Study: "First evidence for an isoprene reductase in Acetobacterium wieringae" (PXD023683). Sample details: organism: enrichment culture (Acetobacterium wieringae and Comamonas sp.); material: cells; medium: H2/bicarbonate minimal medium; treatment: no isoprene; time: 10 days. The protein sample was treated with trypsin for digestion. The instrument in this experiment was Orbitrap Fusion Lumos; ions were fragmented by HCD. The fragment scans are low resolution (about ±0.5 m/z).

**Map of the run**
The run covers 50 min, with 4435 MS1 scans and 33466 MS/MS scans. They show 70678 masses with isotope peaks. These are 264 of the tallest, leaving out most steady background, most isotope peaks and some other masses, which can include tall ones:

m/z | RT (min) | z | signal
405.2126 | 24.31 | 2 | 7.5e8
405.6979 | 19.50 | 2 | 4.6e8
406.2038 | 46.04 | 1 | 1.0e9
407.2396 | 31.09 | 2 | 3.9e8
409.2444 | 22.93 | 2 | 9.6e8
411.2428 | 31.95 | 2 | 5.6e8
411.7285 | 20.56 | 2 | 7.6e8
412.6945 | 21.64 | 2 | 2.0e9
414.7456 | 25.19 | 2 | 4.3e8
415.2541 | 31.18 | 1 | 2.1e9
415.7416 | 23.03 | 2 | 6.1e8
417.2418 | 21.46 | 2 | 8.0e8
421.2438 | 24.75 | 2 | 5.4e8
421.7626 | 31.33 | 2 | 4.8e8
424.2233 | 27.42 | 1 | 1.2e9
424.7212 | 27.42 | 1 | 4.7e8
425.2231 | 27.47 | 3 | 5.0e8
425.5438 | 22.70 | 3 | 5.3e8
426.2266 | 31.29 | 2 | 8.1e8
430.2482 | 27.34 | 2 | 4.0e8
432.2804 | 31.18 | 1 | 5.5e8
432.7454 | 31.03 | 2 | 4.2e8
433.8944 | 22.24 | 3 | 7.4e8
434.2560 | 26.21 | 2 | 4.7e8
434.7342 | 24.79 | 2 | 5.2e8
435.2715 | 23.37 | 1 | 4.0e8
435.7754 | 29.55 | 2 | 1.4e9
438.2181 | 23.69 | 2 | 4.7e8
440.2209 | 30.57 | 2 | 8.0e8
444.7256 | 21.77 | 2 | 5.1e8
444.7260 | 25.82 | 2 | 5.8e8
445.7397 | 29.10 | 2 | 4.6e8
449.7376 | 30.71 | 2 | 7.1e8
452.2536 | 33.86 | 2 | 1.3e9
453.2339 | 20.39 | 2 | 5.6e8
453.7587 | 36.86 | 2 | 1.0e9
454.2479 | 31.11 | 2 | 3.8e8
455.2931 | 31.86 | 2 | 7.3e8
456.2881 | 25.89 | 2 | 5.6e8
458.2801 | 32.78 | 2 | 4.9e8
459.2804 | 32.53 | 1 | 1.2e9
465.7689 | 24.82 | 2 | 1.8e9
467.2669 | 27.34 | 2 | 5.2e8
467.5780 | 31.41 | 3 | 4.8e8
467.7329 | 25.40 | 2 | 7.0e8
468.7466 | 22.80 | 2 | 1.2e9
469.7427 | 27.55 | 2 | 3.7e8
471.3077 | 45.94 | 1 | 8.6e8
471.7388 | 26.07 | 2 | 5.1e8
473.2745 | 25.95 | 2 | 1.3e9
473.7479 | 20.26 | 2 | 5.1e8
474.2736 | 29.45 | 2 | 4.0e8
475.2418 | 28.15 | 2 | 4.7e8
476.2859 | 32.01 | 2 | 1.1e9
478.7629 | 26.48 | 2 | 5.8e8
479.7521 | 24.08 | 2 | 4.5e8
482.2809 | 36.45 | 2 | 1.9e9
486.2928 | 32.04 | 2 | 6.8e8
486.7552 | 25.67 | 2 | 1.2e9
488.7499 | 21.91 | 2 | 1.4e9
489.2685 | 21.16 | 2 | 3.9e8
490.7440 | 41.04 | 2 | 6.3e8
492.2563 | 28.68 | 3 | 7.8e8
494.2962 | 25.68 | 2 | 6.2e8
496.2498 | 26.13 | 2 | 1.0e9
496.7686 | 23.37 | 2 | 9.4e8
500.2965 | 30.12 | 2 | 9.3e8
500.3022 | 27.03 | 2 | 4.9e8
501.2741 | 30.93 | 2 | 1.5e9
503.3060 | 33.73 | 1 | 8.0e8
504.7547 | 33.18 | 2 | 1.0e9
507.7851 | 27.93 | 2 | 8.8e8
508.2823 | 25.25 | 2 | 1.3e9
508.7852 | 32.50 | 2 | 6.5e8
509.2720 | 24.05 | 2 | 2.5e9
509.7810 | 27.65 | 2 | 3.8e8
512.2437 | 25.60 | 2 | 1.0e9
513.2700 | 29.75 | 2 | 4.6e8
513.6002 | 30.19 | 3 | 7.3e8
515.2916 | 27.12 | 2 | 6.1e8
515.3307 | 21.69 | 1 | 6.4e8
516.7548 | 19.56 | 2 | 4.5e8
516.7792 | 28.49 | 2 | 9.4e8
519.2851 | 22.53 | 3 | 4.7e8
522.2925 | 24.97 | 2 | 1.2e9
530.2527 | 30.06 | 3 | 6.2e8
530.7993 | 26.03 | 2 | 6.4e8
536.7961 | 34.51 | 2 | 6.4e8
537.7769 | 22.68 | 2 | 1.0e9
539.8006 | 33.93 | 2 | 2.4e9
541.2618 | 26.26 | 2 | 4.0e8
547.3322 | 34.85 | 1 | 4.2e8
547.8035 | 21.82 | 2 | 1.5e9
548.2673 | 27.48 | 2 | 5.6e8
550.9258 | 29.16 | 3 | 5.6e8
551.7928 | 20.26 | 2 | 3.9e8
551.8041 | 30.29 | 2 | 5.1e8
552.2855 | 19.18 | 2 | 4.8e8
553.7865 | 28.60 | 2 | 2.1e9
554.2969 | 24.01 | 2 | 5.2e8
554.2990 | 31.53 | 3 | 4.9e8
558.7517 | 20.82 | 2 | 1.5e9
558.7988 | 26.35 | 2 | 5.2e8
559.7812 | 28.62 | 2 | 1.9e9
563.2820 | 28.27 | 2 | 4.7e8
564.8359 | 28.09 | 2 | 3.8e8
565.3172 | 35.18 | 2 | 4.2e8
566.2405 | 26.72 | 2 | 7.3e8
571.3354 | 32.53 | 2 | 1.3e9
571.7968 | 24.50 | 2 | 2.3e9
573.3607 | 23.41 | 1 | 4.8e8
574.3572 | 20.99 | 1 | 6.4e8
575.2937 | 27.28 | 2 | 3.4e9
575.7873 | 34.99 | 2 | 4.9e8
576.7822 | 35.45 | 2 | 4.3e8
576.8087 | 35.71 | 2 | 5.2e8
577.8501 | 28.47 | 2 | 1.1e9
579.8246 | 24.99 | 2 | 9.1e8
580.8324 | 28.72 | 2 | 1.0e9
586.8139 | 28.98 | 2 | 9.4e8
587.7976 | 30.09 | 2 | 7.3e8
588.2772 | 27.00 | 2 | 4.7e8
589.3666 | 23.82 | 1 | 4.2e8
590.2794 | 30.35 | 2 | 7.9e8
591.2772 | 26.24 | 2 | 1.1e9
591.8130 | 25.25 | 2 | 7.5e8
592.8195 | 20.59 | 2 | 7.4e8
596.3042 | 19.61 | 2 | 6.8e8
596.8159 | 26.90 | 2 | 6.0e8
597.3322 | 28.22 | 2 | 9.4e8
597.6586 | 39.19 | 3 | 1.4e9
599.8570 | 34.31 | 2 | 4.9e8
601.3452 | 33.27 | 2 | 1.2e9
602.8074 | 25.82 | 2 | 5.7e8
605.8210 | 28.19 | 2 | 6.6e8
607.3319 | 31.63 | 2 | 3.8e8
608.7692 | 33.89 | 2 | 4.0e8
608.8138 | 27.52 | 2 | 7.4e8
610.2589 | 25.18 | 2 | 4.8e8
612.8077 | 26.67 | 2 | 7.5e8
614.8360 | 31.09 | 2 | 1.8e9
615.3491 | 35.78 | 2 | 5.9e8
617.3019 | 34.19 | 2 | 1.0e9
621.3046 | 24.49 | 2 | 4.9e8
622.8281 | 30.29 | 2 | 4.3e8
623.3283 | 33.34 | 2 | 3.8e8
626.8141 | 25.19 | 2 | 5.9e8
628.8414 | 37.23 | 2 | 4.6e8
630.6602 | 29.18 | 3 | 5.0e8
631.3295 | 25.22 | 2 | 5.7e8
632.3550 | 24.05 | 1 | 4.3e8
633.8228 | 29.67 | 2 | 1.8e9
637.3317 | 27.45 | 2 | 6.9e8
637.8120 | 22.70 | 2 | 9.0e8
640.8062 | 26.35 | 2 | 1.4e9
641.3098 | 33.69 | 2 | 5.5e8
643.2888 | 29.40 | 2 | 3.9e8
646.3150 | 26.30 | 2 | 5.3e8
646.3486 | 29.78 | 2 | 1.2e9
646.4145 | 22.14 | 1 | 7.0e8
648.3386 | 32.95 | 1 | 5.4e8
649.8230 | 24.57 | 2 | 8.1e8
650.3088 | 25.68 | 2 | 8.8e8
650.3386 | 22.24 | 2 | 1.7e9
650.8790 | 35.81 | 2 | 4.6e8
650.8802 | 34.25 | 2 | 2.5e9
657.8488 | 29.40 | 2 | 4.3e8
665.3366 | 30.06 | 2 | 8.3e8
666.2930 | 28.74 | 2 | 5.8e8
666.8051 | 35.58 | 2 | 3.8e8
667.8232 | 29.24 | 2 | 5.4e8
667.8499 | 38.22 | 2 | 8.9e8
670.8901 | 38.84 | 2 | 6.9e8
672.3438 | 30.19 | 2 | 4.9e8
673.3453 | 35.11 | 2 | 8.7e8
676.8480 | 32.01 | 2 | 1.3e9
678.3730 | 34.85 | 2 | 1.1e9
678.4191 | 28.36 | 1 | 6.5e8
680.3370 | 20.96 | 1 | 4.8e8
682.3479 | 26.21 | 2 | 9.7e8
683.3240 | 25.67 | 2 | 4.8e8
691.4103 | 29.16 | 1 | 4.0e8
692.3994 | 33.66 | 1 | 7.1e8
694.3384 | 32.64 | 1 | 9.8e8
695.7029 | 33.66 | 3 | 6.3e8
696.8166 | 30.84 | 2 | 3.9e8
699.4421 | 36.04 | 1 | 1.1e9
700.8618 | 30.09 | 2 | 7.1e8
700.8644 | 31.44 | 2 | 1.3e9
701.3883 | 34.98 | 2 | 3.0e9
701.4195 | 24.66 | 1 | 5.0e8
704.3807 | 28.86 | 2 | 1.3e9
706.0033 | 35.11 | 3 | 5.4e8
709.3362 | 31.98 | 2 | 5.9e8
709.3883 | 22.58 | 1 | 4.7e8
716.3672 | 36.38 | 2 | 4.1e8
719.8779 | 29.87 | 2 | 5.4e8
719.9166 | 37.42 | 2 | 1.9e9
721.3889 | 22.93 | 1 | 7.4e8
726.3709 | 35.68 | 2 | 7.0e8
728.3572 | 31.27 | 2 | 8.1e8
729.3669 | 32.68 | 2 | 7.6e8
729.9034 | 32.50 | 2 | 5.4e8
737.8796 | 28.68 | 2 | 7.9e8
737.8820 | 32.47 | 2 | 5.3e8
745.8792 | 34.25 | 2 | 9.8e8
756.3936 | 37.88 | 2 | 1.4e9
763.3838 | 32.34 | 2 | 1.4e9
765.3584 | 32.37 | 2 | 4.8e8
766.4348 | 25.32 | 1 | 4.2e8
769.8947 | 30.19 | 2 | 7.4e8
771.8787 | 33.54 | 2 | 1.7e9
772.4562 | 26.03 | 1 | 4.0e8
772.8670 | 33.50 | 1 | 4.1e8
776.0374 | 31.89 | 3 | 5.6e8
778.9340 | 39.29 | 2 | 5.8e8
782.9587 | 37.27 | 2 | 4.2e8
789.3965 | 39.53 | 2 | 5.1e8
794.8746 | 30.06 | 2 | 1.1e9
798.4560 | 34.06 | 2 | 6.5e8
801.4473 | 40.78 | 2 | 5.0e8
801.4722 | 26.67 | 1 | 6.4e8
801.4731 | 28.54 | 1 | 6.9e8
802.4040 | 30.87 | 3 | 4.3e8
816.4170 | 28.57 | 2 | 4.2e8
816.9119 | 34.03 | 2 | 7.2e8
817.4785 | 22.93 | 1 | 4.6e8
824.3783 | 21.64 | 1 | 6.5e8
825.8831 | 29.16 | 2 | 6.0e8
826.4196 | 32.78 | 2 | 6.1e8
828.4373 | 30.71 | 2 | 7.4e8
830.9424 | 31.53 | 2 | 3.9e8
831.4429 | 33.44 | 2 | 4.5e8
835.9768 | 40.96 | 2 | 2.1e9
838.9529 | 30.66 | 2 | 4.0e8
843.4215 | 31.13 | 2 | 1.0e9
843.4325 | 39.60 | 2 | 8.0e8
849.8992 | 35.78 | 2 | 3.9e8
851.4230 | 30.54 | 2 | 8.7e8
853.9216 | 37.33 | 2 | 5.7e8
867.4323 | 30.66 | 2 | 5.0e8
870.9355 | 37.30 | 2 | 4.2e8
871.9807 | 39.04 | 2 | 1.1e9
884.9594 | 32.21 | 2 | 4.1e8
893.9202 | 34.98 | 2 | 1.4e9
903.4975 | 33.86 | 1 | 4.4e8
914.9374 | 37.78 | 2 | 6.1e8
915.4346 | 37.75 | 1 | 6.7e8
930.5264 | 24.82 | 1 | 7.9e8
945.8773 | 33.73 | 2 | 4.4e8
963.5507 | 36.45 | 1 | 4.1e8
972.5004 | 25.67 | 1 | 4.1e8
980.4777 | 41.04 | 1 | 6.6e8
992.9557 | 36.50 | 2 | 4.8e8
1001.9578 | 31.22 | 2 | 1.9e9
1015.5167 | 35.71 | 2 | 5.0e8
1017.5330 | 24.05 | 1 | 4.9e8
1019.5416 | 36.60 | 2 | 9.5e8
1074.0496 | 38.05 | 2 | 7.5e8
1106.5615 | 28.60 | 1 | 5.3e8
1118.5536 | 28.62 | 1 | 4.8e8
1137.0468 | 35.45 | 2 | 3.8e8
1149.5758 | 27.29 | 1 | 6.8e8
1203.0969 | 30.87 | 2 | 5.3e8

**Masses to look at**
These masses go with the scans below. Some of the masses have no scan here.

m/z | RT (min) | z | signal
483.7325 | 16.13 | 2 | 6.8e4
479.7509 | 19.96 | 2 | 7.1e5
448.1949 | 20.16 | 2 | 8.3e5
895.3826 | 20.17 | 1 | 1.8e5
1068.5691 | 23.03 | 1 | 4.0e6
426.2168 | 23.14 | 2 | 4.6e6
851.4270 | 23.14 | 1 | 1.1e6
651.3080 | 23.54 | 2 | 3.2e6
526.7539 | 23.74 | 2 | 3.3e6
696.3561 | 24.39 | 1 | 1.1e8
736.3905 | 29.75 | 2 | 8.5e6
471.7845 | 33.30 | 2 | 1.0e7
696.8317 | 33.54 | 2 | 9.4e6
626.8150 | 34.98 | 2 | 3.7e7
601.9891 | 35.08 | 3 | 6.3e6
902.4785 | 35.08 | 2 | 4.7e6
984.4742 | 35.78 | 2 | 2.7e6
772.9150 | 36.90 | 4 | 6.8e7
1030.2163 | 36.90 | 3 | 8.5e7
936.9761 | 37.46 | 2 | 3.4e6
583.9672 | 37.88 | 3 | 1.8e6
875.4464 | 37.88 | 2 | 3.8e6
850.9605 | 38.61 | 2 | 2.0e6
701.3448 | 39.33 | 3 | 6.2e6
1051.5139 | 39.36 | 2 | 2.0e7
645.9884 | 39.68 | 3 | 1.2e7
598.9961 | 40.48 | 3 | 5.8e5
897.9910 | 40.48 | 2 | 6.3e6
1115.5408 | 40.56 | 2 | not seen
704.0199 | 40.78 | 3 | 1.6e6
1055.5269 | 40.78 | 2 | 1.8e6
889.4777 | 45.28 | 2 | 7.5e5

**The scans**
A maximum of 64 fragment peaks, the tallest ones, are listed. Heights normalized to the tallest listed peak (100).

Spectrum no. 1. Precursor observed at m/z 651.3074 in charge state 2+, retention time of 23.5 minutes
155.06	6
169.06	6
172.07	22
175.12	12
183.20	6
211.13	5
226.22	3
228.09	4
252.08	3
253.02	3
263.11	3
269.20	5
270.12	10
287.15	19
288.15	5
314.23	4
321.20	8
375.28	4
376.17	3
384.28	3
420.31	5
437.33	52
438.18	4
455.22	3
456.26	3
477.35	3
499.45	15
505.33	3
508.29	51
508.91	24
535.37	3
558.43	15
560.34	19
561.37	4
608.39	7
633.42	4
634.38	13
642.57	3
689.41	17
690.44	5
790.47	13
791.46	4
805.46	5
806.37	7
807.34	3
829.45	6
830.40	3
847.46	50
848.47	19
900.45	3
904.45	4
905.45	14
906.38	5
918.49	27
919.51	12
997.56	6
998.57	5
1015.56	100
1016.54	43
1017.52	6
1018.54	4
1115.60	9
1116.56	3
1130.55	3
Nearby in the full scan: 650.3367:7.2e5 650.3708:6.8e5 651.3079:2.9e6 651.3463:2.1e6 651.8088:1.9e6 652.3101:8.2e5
Putative peptide: NGDPAGTEGQSLR
How sure: secure, 99%
Marked peaks: 175.12 y1 | 375.28 y3 | 560.34 y5 | 689.41 y6 | 790.47 y7 | 847.46 y8 | 918.49 y9 | 1015.56 y10 | 508.29 y10 2+ | 1130.55 y11 | 172.07 b2 | 287.15 b3 | 384.28 b4 | 455.22 b5 | 829.45 y8-H2O | 900.45 y9-H2O | 499.45 y10-H2O 2+ | 155.06 b2-NH3 | 269.20 b3-H2O | 270.12 b3-NH3 | 437.33 b5-H2O | 561.37 y5 iso1 | 690.44 y6 iso1 | 791.46 y7 iso1 | 848.47 y8 iso1 | 919.51 y9 iso1 | 1016.54 y10 iso1

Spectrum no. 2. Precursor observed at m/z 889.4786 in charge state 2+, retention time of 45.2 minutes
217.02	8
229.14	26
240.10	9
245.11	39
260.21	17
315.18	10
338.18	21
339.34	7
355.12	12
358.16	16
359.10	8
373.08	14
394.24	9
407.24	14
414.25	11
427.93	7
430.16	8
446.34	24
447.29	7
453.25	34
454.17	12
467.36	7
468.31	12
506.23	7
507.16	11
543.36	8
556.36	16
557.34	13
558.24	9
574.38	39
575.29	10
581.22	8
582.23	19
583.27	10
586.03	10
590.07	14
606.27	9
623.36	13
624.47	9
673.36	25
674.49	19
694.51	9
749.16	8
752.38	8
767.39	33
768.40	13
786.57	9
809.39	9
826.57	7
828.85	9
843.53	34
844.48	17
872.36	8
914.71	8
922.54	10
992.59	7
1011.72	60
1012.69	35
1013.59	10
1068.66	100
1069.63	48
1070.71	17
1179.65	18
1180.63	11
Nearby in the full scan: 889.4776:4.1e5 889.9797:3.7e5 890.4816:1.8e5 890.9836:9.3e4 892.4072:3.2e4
Putative peptide: (-17.03)-QILDEQGPAGLVQWIK
How sure: secure, 99%
Marked peaks: 260.21 y2 | 446.34 y3 | 574.38 y4 | 673.36 y5 | 786.57 y6 | 843.53 y7 | 914.71 y8 | 1011.72 y9 | 506.23 y9 2+ | 1068.66 y10 | 338.18 b3 | 453.25 b4 | 582.23 b5 | 767.39 b7 | 992.59 b10 | 556.36 y4-H2O | 826.57 y7-NH3 | 1179.65 y11-NH3 | 447.29 y3 iso1 | 454.17 b4 iso1 | 575.29 y4 iso1 | 768.40 b7 iso1 | 844.48 y7 iso1 | 1012.69 y9 iso1 | 1069.63 y10 iso1 | 1180.63 y11-NH3 iso1

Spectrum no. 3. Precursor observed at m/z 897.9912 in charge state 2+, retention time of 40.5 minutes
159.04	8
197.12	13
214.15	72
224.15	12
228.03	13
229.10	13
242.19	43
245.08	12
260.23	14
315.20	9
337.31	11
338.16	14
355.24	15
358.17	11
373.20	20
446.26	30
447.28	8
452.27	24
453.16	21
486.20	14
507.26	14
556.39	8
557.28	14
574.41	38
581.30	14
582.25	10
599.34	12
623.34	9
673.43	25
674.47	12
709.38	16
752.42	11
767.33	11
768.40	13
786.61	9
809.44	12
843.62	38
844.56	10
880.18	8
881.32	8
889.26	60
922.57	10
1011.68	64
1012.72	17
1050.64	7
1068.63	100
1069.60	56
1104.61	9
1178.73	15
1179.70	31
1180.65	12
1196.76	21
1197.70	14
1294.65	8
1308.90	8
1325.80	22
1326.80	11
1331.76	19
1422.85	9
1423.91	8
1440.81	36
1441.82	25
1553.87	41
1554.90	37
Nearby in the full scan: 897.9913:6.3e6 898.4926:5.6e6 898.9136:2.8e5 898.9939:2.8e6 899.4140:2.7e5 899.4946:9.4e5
Relative to scan 2, the neutral mass is about 17.03 Da heavier. The peaks in common include that scan's y2, y3, y4, y5, y6, y7, y9 and y10. Moved by the same mass: scan 2's b3 to 355.24, b5 to 599.34.
Putative peptide: QILDEQGPAGLVQWIK
How sure: secure, 99%
Marked peaks: 260.23 y2 | 446.26 y3 | 574.41 y4 | 673.43 y5 | 786.61 y6 | 843.62 y7 | 1011.68 y9 | 1068.63 y10 | 1196.76 y11 | 1325.80 y12 | 1440.81 y13 | 1553.87 y14 | 242.19 b2 | 355.24 b3 | 599.34 b5 | 556.39 y4-H2O | 557.28 y4-NH3 | 1050.64 y10-H2O | 1178.73 y11-H2O | 1179.70 y11-NH3 | 224.15 b2-H2O | 337.31 b3-H2O | 338.16 b3-NH3 | 452.27 b4-H2O | 581.30 b5-H2O | 709.38 b6-H2O | 767.33 b7-NH3 | 1104.61 b11-H2O | 1331.76 b13-H2O | 214.15 a2 | 889.26 parent-H2O 2+ | 159.04 imm(W) | 447.28 y3 iso1 | 674.47 y5 iso1 | 844.56 y7 iso1 | 1012.72 y9 iso1 | 1069.60 y10 iso1 | 1180.65 y11-NH3 iso1 | 1197.70 y11 iso1 | 1326.80 y12 iso1 | 1441.82 y13 iso1 | 1554.90 y14 iso1

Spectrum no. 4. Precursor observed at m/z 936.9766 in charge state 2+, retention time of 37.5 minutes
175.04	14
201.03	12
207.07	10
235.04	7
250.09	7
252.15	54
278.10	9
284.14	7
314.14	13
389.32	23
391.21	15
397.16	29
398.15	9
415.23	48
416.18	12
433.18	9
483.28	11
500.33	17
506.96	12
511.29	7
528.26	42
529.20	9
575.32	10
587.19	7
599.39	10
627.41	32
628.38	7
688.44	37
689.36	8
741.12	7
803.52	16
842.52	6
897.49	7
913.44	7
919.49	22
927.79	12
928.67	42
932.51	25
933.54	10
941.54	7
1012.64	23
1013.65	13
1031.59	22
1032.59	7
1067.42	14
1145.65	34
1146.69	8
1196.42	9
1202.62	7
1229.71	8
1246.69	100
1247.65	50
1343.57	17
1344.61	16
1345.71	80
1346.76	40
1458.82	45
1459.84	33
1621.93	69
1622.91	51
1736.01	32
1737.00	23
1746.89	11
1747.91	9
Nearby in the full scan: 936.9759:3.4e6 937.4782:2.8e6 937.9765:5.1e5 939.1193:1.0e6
Putative peptide: HNYLVTNVEDLADTIR
How sure: secure, 99%
Marked peaks: 175.04 y1 | 389.32 y3 | 575.32 y5 | 688.44 y6 | 803.52 y7 | 932.51 y8 | 1031.59 y9 | 1145.65 y10 | 1246.69 y11 | 1345.71 y12 | 1458.82 y13 | 1621.93 y14 | 1736.01 y15 | 252.15 b2 | 415.23 b3 | 528.26 b4 | 627.41 b5 | 842.52 b7 | 941.54 b8 | 1229.71 y11-NH3 | 235.04 b2-NH3 | 397.16 b3-H2O | 511.29 b4-NH3 | 500.33 a4 | 599.39 a5 | 913.44 a8 | 927.79 parent-H2O 2+ | 416.18 b3 iso1 | 529.20 b4 iso1 | 628.38 b5 iso1 | 689.36 y6 iso1 | 933.54 y8 iso1 | 1032.59 y9 iso1 | 1146.69 y10 iso1 | 1247.65 y11 iso1 | 1346.76 y12 iso1 | 1459.84 y13 iso1 | 1622.91 y14 iso1 | 1737.00 y15 iso1

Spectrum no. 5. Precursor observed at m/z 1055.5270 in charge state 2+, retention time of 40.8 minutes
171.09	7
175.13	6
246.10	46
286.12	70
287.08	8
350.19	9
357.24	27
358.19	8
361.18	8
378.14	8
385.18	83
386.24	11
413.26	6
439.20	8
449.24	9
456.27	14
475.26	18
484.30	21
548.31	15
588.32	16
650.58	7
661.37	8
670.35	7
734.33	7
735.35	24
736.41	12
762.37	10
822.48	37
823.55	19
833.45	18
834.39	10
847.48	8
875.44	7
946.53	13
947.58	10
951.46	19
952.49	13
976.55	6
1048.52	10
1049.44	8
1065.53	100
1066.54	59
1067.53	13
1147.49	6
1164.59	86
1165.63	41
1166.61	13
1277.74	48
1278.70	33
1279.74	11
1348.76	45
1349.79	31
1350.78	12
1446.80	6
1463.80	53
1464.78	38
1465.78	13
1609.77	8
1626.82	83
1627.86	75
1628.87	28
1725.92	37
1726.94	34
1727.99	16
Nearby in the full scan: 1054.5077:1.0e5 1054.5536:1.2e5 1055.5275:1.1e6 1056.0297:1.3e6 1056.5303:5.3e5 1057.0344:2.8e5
Putative peptide: ADVVVYDALVNESFLNDAR
How sure: secure, 99%
Marked peaks: 175.13 y1 | 246.10 y2 | 361.18 y3 | 475.26 y4 | 588.32 y5 | 735.35 y6 | 822.48 y7 | 951.46 y8 | 1065.53 y9 | 1164.59 y10 | 1277.74 y11 | 1348.76 y12 | 1463.80 y13 | 1626.82 y14 | 1725.92 y15 | 286.12 b3 | 385.18 b4 | 484.30 b5 | 762.37 b7 | 833.45 b8 | 946.53 b9 | 1048.52 y9-NH3 | 1147.49 y10-NH3 | 1446.80 y13-NH3 | 1609.77 y14-NH3 | 357.24 a4 | 456.27 a5 | 734.33 a7 | 386.24 b4 iso1 | 736.41 y6 iso1 | 823.55 y7 iso1 | 834.39 b8 iso1 | 952.49 y8 iso1 | 1049.44 y9-NH3 iso1 | 1066.54 y9 iso1 | 1165.63 y10 iso1 | 1278.70 y11 iso1 | 1349.79 y12 iso1 | 1464.78 y13 iso1 | 1627.86 y14 iso1 | 1726.94 y15 iso1

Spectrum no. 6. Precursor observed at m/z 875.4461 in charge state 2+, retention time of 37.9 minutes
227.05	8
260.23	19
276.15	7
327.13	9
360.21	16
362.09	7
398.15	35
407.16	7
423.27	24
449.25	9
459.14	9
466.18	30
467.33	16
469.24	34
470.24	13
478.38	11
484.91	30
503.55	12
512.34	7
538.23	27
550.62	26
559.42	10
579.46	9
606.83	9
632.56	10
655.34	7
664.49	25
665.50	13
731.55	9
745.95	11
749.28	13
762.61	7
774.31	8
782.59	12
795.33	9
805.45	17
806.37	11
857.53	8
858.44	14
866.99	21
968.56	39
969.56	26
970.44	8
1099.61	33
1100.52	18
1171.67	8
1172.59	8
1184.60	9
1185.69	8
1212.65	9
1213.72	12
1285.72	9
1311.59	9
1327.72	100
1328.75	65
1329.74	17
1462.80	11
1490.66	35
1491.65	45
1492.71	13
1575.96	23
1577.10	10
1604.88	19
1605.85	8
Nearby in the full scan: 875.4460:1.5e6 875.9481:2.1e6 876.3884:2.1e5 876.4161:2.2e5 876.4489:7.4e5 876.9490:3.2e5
Putative peptide: RPPDLPEYMIDYIK
How sure: secure, 99%
Marked peaks: 260.23 y2 | 423.27 y3 | 538.23 y4 | 782.59 y6 | 1171.67 y9 | 749.28 y12 2+ | 466.18 b4 | 579.46 b5 | 805.45 b7 | 968.56 b8 | 484.91 b8 2+ | 1099.61 b9 | 1212.65 b10 | 606.83 b10 2+ | 1327.72 b11 | 664.49 b11 2+ | 1490.66 b12 | 745.95 b12 2+ | 449.25 b4-NH3 | 655.34 b11-H2O 2+ | 1184.60 a10 | 806.37 b7 iso1 | 969.56 b8 iso1 | 1100.52 b9 iso1 | 1328.75 b11 iso1

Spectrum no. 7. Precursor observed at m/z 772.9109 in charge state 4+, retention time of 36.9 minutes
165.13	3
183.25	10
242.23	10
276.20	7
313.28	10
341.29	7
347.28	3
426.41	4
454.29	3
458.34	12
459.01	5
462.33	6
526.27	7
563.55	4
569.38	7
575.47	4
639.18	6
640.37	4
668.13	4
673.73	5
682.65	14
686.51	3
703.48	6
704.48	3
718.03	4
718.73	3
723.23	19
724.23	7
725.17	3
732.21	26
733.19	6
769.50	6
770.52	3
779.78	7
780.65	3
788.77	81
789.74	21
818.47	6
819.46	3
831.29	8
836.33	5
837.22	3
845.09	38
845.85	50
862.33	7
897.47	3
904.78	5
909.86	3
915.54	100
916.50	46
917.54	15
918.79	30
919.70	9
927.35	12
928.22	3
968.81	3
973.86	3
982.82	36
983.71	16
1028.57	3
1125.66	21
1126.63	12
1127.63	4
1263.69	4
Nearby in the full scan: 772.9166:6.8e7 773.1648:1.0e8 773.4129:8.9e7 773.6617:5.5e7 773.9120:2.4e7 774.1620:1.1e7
Putative peptide: LQAINEDKNIHSVLIFQPLPDQIDAEK
How sure: secure, 99%
Marked peaks: 276.20 y2 | 347.28 y3 | 462.33 y4 | 575.47 y5 | 703.48 y6 | 818.47 y7 | 915.54 y8 | 458.34 y8 2+ | 1028.57 y9 | 1125.66 y10 | 242.23 b2 | 313.28 b3 | 426.41 b4 | 732.21 b13 2+ | 788.77 b14 2+ | 845.09 b15 2+ | 918.79 b16 2+ | 982.82 b17 2+ | 897.47 y8-H2O | 723.23 b13-H2O 2+ | 682.65 b12 2+ or y18-H2O 3+ | 704.48 y6 iso1 | 819.46 y7 iso1 | 916.50 y8 iso1 | 1126.63 y10 iso1

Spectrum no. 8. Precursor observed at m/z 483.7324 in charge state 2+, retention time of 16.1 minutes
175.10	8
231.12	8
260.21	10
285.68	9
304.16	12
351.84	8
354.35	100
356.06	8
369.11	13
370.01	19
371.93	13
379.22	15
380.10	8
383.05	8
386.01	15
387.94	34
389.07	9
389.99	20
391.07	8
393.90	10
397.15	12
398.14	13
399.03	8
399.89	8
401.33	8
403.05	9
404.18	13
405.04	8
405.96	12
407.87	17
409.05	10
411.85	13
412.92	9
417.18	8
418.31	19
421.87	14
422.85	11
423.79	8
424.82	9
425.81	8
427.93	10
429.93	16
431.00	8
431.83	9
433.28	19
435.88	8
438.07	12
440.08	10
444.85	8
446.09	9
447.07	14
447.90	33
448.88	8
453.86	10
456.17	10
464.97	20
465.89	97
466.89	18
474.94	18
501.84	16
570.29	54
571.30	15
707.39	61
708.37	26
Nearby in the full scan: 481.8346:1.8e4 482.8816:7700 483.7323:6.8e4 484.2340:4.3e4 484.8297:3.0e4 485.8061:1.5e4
Putative peptide: MKHHEER
How sure: secure, 99%
Marked peaks: 175.10 y1 | 304.16 y2 | 433.28 y3 | 570.29 y4 | 707.39 y5 | 354.35 y5 2+ | 260.21 b2 | 397.15 b3 | 379.22 b3-H2O | 474.94 parent-H2O 2+ | 571.30 y4 iso1 | 708.37 y5 iso1

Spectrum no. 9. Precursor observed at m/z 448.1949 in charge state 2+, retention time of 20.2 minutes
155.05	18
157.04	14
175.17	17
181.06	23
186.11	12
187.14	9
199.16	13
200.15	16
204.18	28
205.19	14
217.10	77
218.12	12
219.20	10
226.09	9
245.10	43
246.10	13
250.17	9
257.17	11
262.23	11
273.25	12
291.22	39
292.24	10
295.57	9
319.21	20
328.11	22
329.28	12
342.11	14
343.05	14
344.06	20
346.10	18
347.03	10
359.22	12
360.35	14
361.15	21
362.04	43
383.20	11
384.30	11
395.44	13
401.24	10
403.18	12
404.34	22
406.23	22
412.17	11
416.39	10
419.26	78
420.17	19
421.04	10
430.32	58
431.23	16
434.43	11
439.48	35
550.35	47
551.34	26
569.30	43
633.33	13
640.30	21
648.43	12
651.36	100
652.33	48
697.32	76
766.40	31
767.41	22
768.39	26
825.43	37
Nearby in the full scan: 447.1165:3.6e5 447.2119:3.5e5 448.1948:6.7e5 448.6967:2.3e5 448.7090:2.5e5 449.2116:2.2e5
Putative peptide: DETMGASGK
How sure: probable, 95%
Marked peaks: 204.18 y2 | 291.22 y3 | 419.26 y5 | 550.35 y6 | 651.36 y7 | 245.10 b2 | 346.10 b3 | 401.24 y5-H2O | 633.33 y7-H2O | 328.11 b3-H2O | 217.10 a2 | 439.48 parent-H2O 2+ | 420.17 y5 iso1 | 652.33 y7 iso1

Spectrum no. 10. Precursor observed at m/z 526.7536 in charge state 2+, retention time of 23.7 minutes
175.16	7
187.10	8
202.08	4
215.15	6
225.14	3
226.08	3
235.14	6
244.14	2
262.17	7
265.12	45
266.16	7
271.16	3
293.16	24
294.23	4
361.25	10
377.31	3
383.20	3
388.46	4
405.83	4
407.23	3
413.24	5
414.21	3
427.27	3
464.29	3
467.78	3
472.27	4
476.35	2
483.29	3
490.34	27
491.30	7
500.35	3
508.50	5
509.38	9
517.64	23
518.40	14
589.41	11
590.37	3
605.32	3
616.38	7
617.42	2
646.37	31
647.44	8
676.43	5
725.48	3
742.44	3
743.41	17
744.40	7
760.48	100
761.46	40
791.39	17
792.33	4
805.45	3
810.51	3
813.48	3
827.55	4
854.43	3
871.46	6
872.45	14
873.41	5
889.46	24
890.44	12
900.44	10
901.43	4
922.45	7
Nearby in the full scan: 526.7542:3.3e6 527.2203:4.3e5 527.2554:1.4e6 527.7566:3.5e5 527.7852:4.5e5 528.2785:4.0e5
Putative peptide: YENGVEVSR
How sure: secure, 99%
Marked peaks: 175.16 y1 | 262.17 y2 | 361.25 y3 | 490.34 y4 | 589.41 y5 | 646.37 y6 | 760.48 y7 | 889.46 y8 | 293.16 b2 | 407.23 b3 | 464.29 b4 | 791.39 b7 | 244.14 y2-H2O | 472.27 y4-H2O | 742.44 y7-H2O | 743.41 y7-NH3 | 871.46 y8-H2O | 872.45 y8-NH3 | 265.12 a2 | 517.64 parent-H2O 2+ | 491.30 y4 iso1 | 590.37 y5 iso1 | 647.44 y6 iso1 | 744.40 y7-NH3 iso1 | 761.46 y7 iso1 | 792.33 b7 iso1 | 873.41 y8-NH3 iso1 | 890.44 y8 iso1

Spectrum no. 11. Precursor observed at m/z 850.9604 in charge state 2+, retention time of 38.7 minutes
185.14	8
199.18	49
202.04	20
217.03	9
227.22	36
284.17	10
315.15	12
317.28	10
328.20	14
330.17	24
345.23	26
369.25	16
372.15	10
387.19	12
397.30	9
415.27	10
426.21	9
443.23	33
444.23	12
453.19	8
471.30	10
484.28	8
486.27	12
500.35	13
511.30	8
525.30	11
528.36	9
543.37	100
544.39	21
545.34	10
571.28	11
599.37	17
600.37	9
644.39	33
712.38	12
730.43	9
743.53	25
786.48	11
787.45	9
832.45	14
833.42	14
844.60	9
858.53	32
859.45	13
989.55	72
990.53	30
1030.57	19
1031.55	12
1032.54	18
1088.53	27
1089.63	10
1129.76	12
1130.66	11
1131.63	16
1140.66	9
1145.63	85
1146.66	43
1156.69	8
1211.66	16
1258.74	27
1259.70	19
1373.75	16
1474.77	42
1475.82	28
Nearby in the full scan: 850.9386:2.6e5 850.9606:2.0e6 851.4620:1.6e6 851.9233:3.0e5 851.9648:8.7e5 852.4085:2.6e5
Putative peptide: IITDLGVMDVTPEGLK
How sure: secure, 99%
Marked peaks: 317.28 y3 | 543.37 y5 | 644.39 y6 | 743.53 y7 | 858.53 y8 | 989.55 y9 | 1088.53 y10 | 1145.63 y11 | 1258.74 y12 | 1373.75 y13 | 1474.77 y14 | 227.22 b2 | 328.20 b3 | 443.23 b4 | 712.38 b7 | 525.30 y5-H2O | 1140.66 b11-H2O | 199.18 a2 | 415.27 a4 | 528.36 a5 | 444.23 b4 iso1 | 544.39 y5 iso1 | 859.45 y8 iso1 | 990.53 y9 iso1 | 1089.63 y10 iso1 | 1146.66 y11 iso1 | 1259.70 y12 iso1 | 1475.82 y14 iso1

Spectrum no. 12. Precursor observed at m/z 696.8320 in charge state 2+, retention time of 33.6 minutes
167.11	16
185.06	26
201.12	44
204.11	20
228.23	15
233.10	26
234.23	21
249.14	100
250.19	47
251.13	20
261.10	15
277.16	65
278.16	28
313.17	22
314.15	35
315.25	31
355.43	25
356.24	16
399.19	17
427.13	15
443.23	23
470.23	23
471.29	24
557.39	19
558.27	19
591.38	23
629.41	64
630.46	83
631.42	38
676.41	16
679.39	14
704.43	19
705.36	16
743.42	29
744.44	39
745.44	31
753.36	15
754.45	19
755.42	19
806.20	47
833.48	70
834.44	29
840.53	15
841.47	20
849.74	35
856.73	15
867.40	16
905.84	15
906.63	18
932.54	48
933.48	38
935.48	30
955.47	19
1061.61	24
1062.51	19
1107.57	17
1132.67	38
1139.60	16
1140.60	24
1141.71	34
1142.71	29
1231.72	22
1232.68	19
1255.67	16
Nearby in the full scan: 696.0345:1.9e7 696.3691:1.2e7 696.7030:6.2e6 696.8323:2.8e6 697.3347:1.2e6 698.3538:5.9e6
Putative peptide: EMAEVELDELSK
How sure: secure, 99%
Marked peaks: 591.38 y5 | 704.43 y6 | 833.48 y7 | 932.54 y8 | 1061.61 y9 | 1132.67 y10 | 261.10 b2 | 314.15 b3-H2O | 443.23 b4-H2O | 233.10 a2 | 834.44 y7 iso1 | 1062.51 y9 iso1

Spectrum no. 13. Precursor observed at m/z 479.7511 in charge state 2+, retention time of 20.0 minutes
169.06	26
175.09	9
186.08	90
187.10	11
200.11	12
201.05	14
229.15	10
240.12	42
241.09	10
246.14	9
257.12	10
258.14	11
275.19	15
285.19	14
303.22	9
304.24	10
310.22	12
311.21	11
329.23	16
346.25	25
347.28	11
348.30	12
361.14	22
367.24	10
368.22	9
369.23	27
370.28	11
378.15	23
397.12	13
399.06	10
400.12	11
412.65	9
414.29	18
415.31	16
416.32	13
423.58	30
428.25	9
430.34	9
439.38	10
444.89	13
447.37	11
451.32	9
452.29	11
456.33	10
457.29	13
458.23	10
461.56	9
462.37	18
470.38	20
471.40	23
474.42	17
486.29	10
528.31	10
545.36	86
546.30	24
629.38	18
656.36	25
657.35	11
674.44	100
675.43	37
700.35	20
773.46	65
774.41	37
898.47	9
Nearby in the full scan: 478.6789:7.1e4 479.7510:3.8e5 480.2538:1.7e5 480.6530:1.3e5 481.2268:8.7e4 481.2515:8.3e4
Putative peptide: ANVEAQAQK
How sure: secure, 99%
Marked peaks: 275.19 y2 | 346.25 y3 | 474.42 y4 | 545.36 y5 | 674.44 y6 | 773.46 y7 | 186.08 b2 | 285.19 b3 | 414.29 b4 | 258.14 y2-NH3 | 528.31 y5-NH3 | 169.06 b2-NH3 | 257.12 a3 or y2-H2O | 457.29 y4-NH3 or a5 | 656.36 y6-H2O or a7 | 546.30 y5 iso1 | 675.43 y6 iso1 | 774.41 y7 iso1

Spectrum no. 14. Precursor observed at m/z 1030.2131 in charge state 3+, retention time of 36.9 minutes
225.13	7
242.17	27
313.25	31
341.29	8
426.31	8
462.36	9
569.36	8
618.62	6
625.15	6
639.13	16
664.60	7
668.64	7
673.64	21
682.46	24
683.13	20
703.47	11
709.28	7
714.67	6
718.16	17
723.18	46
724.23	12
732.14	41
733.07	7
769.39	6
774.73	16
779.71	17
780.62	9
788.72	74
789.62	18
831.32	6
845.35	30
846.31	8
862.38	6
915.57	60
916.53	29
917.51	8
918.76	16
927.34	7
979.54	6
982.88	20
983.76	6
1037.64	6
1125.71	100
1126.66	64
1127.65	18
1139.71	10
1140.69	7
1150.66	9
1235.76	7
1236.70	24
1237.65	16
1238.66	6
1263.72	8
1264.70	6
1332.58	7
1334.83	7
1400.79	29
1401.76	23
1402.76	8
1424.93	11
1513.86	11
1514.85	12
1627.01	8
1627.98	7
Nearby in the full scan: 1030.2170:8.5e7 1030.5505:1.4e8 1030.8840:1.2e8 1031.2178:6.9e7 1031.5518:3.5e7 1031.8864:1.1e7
The same neutral mass as scan 7, at another charge and at about the same time. Recurring here: that scan's b14 2+, b15 2+, b16 2+, b17 2+, y4, y6, y8 and y10.
Putative peptide: LQAINEDKNIHSVLIFQPLPDQIDAEK
How sure: secure, 99%
Marked peaks: 462.36 y4 | 703.47 y6 | 915.57 y8 | 1125.71 y10 | 1400.79 y12 | 1513.86 y13 | 1627.01 y14 | 769.39 y20 3+ | 1332.58 y23 2+ | 242.17 b2 | 313.25 b3 | 426.31 b4 | 1139.71 b10 | 639.13 b11 2+ | 732.14 b13 2+ | 788.72 b14 2+ | 845.35 b15 2+ | 918.76 b16 2+ | 982.88 b17 2+ | 1235.76 y11-H2O | 1236.70 y11-NH3 | 225.13 b2-NH3 | 723.18 b13-H2O 2+ | 779.71 b14-H2O 2+ | 916.53 y8 iso1 | 1126.66 y10 iso1 | 1140.69 b10 iso1 | 1237.65 y11-NH3 iso1 | 1401.76 y12 iso1 | 1514.85 y13 iso1 | 1627.98 y14 iso1

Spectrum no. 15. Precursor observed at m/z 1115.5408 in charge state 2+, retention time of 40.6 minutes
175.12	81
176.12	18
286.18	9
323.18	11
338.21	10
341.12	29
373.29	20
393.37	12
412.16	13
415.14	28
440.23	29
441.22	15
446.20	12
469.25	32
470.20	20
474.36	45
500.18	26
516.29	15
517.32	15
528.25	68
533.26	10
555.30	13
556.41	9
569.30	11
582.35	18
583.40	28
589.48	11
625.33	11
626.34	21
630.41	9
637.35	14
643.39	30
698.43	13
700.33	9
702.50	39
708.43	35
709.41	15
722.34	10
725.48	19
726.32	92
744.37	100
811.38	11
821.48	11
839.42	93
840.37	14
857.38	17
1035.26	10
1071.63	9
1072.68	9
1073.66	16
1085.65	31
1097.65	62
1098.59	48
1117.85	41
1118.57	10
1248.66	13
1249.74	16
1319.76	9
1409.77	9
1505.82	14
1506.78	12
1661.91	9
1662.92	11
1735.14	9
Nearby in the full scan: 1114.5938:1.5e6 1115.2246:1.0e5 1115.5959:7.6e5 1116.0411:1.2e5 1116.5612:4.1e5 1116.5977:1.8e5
Putative peptide: (-17.03)-QTQVEGVDAAYTYIAFQSQK
How sure: secure, 99%
Marked peaks: 637.35 y5 | 708.43 y6 | 821.48 y7 | 1085.65 y9 | 1248.66 y10 | 1319.76 y11 | 1505.82 y13 | 1661.91 y15 | 341.12 b3 | 440.23 b4 | 569.30 b5 | 626.34 b6 | 725.48 b7 | 1409.77 b13 | 744.37 y13-H2O 2+ | 323.18 b3-H2O | 709.41 y6 iso1 | 1506.78 y13 iso1 | 1662.92 y15 iso1

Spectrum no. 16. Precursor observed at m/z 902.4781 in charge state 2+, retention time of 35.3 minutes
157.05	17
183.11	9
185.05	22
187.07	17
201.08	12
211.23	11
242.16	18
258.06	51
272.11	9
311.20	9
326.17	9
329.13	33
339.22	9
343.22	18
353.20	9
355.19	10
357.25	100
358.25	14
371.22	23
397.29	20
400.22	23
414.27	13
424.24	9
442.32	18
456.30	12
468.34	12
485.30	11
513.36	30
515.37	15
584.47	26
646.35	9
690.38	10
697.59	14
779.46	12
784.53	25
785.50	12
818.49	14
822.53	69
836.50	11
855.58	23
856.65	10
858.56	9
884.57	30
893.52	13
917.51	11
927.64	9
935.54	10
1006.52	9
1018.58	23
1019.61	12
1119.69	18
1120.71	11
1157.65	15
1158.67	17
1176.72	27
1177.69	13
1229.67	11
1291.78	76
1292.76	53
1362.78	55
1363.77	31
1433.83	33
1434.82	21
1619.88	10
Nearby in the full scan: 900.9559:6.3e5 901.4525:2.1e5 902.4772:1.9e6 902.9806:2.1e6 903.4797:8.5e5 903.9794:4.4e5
Putative peptide: LAGEAAN(+0.98)GTYASLAGVPLK
How sure: probable, 95%
Marked peaks: 357.25 y3 | 456.30 y4 | 513.36 y5 | 584.47 y6 | 697.59 y7 | 784.53 y8 | 855.58 y9 | 1018.58 y10 | 1119.69 y11 | 1176.72 y12 | 1291.78 y13 | 646.35 y13 2+ | 1362.78 y14 | 1433.83 y15 | 1619.88 y17 | 185.05 b2 | 242.16 b3 | 371.22 b4 | 442.32 b5 | 339.22 y3-H2O | 1158.67 y12-H2O | 353.20 b4-H2O | 424.24 b5-H2O | 157.05 a2 | 343.22 a4 | 414.27 a5 | 485.30 a6 | 893.52 parent-H2O 2+ | 358.25 y3 iso1 | 785.50 y8 iso1 | 856.65 y9 iso1 | 1019.61 y10 iso1 | 1120.71 y11 iso1 | 1177.69 y12 iso1 | 1292.76 y13 iso1 | 1363.77 y14 iso1 | 1434.82 y15 iso1

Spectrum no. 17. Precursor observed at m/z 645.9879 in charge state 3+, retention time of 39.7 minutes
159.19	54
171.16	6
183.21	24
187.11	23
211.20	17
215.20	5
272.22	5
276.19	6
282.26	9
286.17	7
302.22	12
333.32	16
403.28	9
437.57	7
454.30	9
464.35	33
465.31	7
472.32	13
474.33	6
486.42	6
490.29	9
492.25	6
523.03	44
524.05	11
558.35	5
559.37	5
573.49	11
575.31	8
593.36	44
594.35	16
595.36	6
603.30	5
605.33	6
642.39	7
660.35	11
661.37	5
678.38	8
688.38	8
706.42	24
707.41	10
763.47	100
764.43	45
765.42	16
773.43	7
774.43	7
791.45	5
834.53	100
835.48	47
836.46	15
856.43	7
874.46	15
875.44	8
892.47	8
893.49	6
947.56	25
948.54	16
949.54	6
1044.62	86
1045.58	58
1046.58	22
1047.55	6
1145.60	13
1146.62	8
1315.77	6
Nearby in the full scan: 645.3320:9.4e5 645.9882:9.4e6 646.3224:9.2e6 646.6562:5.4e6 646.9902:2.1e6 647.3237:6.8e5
Putative peptide: SVDTSMGLTPLAGLEMGTR
How sure: secure, 99%
Marked peaks: 276.19 y2 | 333.32 y3 | 464.35 y4 | 593.36 y5 | 706.42 y6 | 763.47 y7 | 834.53 y8 | 947.56 y9 | 474.33 y9 2+ | 1044.62 y10 | 523.03 y10 2+ | 1145.60 y11 | 573.49 y11 2+ | 1315.77 y13 | 187.11 b2 | 302.22 b3 | 403.28 b4 | 490.29 b5 | 678.38 b7 | 791.45 b8 | 892.47 b9 | 575.31 y5-H2O | 688.38 y6-H2O | 472.32 b5-H2O | 603.30 b6-H2O | 660.35 b7-H2O | 773.43 b8-H2O | 874.46 b9-H2O | 486.42 b10-H2O 2+ | 159.19 a2 | 594.35 y5 iso1 | 661.37 b7-H2O iso1 | 707.41 y6 iso1 | 764.43 y7 iso1 | 835.48 y8 iso1 | 893.49 b9 iso1 | 948.54 y9 iso1 | 1045.58 y10 iso1 | 1146.62 y11 iso1

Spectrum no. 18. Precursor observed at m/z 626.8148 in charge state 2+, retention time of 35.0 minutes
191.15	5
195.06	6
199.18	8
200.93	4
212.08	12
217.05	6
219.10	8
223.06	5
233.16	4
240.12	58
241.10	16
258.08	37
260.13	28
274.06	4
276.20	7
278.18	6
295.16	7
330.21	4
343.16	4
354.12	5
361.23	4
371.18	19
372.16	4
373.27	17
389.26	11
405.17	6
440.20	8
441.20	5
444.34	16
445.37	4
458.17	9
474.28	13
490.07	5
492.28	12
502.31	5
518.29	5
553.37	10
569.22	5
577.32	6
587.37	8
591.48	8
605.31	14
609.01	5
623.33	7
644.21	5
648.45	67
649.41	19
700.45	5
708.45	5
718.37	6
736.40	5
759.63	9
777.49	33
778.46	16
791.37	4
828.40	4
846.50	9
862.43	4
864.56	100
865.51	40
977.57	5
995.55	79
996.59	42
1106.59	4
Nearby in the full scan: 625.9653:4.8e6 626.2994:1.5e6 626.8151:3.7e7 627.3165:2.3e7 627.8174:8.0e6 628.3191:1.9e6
Putative peptide: EQMSEGFAILK
How sure: secure, 99%
Marked peaks: 260.13 y2 | 373.27 y3 | 444.34 y4 | 591.48 y5 | 648.45 y6 | 777.49 y7 | 864.56 y8 | 995.55 y9 | 258.08 b2 | 605.31 b5 | 846.50 y8-H2O | 977.57 y9-H2O | 553.37 y10-H2O 2+ | 240.12 b2-H2O | 371.18 b3-H2O | 458.17 b4-H2O | 587.37 b5-H2O | 644.21 b6-H2O | 791.37 b7-H2O | 862.43 b8-H2O | 361.23 a3 | 577.32 a5 | 389.26 b3 or y7 2+ | 445.37 y4 iso1 | 649.41 y6 iso1 | 778.46 y7 iso1 | 865.51 y8 iso1 | 996.59 y9 iso1

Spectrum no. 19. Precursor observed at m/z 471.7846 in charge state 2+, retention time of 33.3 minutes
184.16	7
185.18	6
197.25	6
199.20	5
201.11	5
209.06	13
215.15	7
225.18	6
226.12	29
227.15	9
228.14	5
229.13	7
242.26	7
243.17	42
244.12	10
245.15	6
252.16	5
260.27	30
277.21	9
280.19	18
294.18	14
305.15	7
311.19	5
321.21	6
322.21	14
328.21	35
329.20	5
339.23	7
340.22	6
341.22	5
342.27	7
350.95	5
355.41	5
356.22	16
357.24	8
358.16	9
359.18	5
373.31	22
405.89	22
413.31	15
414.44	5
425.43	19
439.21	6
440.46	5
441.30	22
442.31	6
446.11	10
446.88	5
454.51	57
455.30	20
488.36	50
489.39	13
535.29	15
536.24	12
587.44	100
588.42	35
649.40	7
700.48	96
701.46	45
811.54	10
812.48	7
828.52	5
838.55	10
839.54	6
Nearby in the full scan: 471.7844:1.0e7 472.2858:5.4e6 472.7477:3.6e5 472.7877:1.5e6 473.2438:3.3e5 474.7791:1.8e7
Putative peptide: NQLVDIIK
How sure: secure, 99%
Marked peaks: 260.27 y2 | 373.31 y3 | 488.36 y4 | 587.44 y5 | 294.18 y5 2+ | 700.48 y6 | 828.52 y7 | 243.17 b2 | 356.22 b3 | 242.26 y2-H2O | 355.41 y3-H2O | 811.54 y7-NH3 | 225.18 b2-H2O | 226.12 b2-NH3 | 339.23 b3-NH3 | 215.15 a2 | 328.21 a3 | 489.39 y4 iso1 | 588.42 y5 iso1 | 701.46 y6 iso1

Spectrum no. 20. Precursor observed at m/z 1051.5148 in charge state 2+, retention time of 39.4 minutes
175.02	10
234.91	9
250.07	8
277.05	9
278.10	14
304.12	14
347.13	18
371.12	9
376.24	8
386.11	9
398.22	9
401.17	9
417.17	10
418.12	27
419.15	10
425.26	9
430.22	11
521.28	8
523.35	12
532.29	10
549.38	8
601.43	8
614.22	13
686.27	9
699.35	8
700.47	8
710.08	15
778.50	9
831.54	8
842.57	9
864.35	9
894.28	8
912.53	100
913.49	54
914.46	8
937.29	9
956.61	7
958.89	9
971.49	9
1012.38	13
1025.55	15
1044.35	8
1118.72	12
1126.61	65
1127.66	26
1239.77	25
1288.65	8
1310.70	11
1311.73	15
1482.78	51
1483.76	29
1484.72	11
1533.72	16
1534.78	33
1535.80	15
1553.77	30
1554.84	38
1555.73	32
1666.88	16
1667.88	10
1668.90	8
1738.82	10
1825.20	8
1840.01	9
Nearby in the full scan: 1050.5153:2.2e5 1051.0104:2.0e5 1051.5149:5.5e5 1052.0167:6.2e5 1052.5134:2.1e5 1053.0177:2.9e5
Putative peptide: NYSAIAGDAITIPEYFSNR
How sure: secure, 99%
Marked peaks: 175.02 y1 | 376.24 y3 | 523.35 y4 | 686.27 y5 | 912.53 y7 | 1025.55 y8 | 1126.61 y9 | 1239.77 y10 | 1310.70 y11 | 1482.78 y13 | 1553.77 y14 | 1666.88 y15 | 278.10 b2 | 549.38 b5 | 347.13 b3-H2O | 418.12 b4-H2O | 532.29 b5-NH3 | 250.07 a2 | 521.28 a5 | 913.49 y7 iso1 | 1127.66 y9 iso1 | 1483.76 y13 iso1 | 1667.88 y15 iso1

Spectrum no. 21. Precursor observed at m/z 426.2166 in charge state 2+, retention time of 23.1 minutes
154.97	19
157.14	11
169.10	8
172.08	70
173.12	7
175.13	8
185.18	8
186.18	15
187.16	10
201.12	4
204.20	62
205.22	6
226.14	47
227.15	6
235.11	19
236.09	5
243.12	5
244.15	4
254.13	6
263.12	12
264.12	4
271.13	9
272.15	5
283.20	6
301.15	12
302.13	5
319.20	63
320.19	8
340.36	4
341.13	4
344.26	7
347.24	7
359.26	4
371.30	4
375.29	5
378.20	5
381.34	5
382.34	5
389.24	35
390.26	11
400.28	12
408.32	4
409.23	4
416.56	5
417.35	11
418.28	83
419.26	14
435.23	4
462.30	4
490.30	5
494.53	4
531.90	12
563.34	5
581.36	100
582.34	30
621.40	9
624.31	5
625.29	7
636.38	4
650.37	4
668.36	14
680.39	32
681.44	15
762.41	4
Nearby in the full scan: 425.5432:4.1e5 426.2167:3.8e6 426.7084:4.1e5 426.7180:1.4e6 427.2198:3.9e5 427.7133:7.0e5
Putative peptide: GNVYVDGK
How sure: secure, 99%
Marked peaks: 204.20 y2 | 319.20 y3 | 418.28 y4 | 581.36 y5 | 680.39 y6 | 172.08 b2 | 271.13 b3 | 186.18 y2-H2O | 301.15 y3-H2O | 400.28 y4-H2O | 563.34 y5-H2O | 154.97 b2-NH3 | 254.13 b3-NH3 | 243.12 a3 | 417.35 parent-H2O 2+ | 419.26 y4 iso1 | 582.34 y5 iso1 | 681.44 y6 iso1

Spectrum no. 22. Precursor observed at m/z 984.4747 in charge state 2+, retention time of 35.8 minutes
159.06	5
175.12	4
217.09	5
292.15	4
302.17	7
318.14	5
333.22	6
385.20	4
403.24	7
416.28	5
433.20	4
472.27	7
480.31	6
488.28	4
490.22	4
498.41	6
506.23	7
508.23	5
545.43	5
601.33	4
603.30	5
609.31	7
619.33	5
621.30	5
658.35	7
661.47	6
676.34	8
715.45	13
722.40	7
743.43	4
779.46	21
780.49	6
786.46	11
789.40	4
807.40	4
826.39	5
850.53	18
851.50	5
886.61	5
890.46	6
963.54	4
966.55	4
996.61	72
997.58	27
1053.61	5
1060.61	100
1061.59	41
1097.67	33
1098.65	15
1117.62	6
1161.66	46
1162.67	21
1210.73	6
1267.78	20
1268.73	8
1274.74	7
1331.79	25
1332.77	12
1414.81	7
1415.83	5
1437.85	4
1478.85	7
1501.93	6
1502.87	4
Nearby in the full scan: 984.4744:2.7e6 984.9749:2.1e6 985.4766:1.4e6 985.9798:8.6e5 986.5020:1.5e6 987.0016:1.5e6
Against scan 17, this peptide measures about 31.99 Da heavier. Shared peaks include scan 17's b3, b4, b5 and y3.
Putative peptide: SVDTSM(+15.99)GLTPLAGLEM(+15.99)GTR
How sure: secure, 99%
Marked peaks: 175.12 y1 | 333.22 y3 | 480.31 y4 | 722.40 y6 | 779.46 y7 | 850.53 y8 | 963.54 y9 | 1060.61 y10 | 1161.66 y11 | 1274.74 y12 | 1331.79 y13 | 1478.85 y14 | 302.17 b3 | 403.24 b4 | 490.22 b5 | 807.40 b8 | 385.20 b4-H2O | 472.27 b5-H2O | 619.33 b6-H2O | 676.34 b7-H2O | 789.40 b8-H2O | 890.46 b9-H2O | 780.49 y7 iso1 | 851.50 y8 iso1 | 1061.59 y10 iso1 | 1162.67 y11 iso1 | 1332.77 y13 iso1

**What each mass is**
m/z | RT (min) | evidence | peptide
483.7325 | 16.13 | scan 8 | MKHHEER
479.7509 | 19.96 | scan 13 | ANVEAQAQK
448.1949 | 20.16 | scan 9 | DETMGASGK
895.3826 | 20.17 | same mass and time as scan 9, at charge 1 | DETMGASGK
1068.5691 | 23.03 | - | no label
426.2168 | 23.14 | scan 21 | GNVYVDGK
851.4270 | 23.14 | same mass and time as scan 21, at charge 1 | GNVYVDGK
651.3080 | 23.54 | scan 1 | NGDPAGTEGQSLR
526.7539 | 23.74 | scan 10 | YENGVEVSR
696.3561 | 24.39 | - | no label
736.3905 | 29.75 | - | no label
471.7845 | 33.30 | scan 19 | NQLVDIIK
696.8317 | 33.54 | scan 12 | EMAEVELDELSK
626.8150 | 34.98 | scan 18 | EQMSEGFAILK
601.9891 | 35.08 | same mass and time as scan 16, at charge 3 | LAGEAAN(+0.98)GTYASLAGVPLK
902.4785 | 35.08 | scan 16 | LAGEAAN(+0.98)GTYASLAGVPLK
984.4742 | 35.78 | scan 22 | SVDTSM(+15.99)GLTPLAGLEM(+15.99)GTR
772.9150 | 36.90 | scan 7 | LQAINEDKNIHSVLIFQPLPDQIDAEK
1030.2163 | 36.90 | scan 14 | LQAINEDKNIHSVLIFQPLPDQIDAEK
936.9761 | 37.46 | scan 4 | HNYLVTNVEDLADTIR
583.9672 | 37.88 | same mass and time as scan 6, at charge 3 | RPPDLPEYMIDYIK
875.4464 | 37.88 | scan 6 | RPPDLPEYMIDYIK
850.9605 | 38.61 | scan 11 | IITDLGVMDVTPEGLK
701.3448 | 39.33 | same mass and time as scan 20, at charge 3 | NYSAIAGDAITIPEYFSNR
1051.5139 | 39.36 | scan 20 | NYSAIAGDAITIPEYFSNR
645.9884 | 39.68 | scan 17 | SVDTSMGLTPLAGLEMGTR
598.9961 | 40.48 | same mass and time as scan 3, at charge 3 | QILDEQGPAGLVQWIK
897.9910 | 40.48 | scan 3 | QILDEQGPAGLVQWIK
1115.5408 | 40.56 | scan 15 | (-17.03)-QTQVEGVDAAYTYIAFQSQK
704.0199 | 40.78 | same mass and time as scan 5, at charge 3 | ADVVVYDALVNESFLNDAR
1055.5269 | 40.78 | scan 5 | ADVVVYDALVNESFLNDAR
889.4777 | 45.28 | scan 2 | (-17.03)-QILDEQGPAGLVQWIK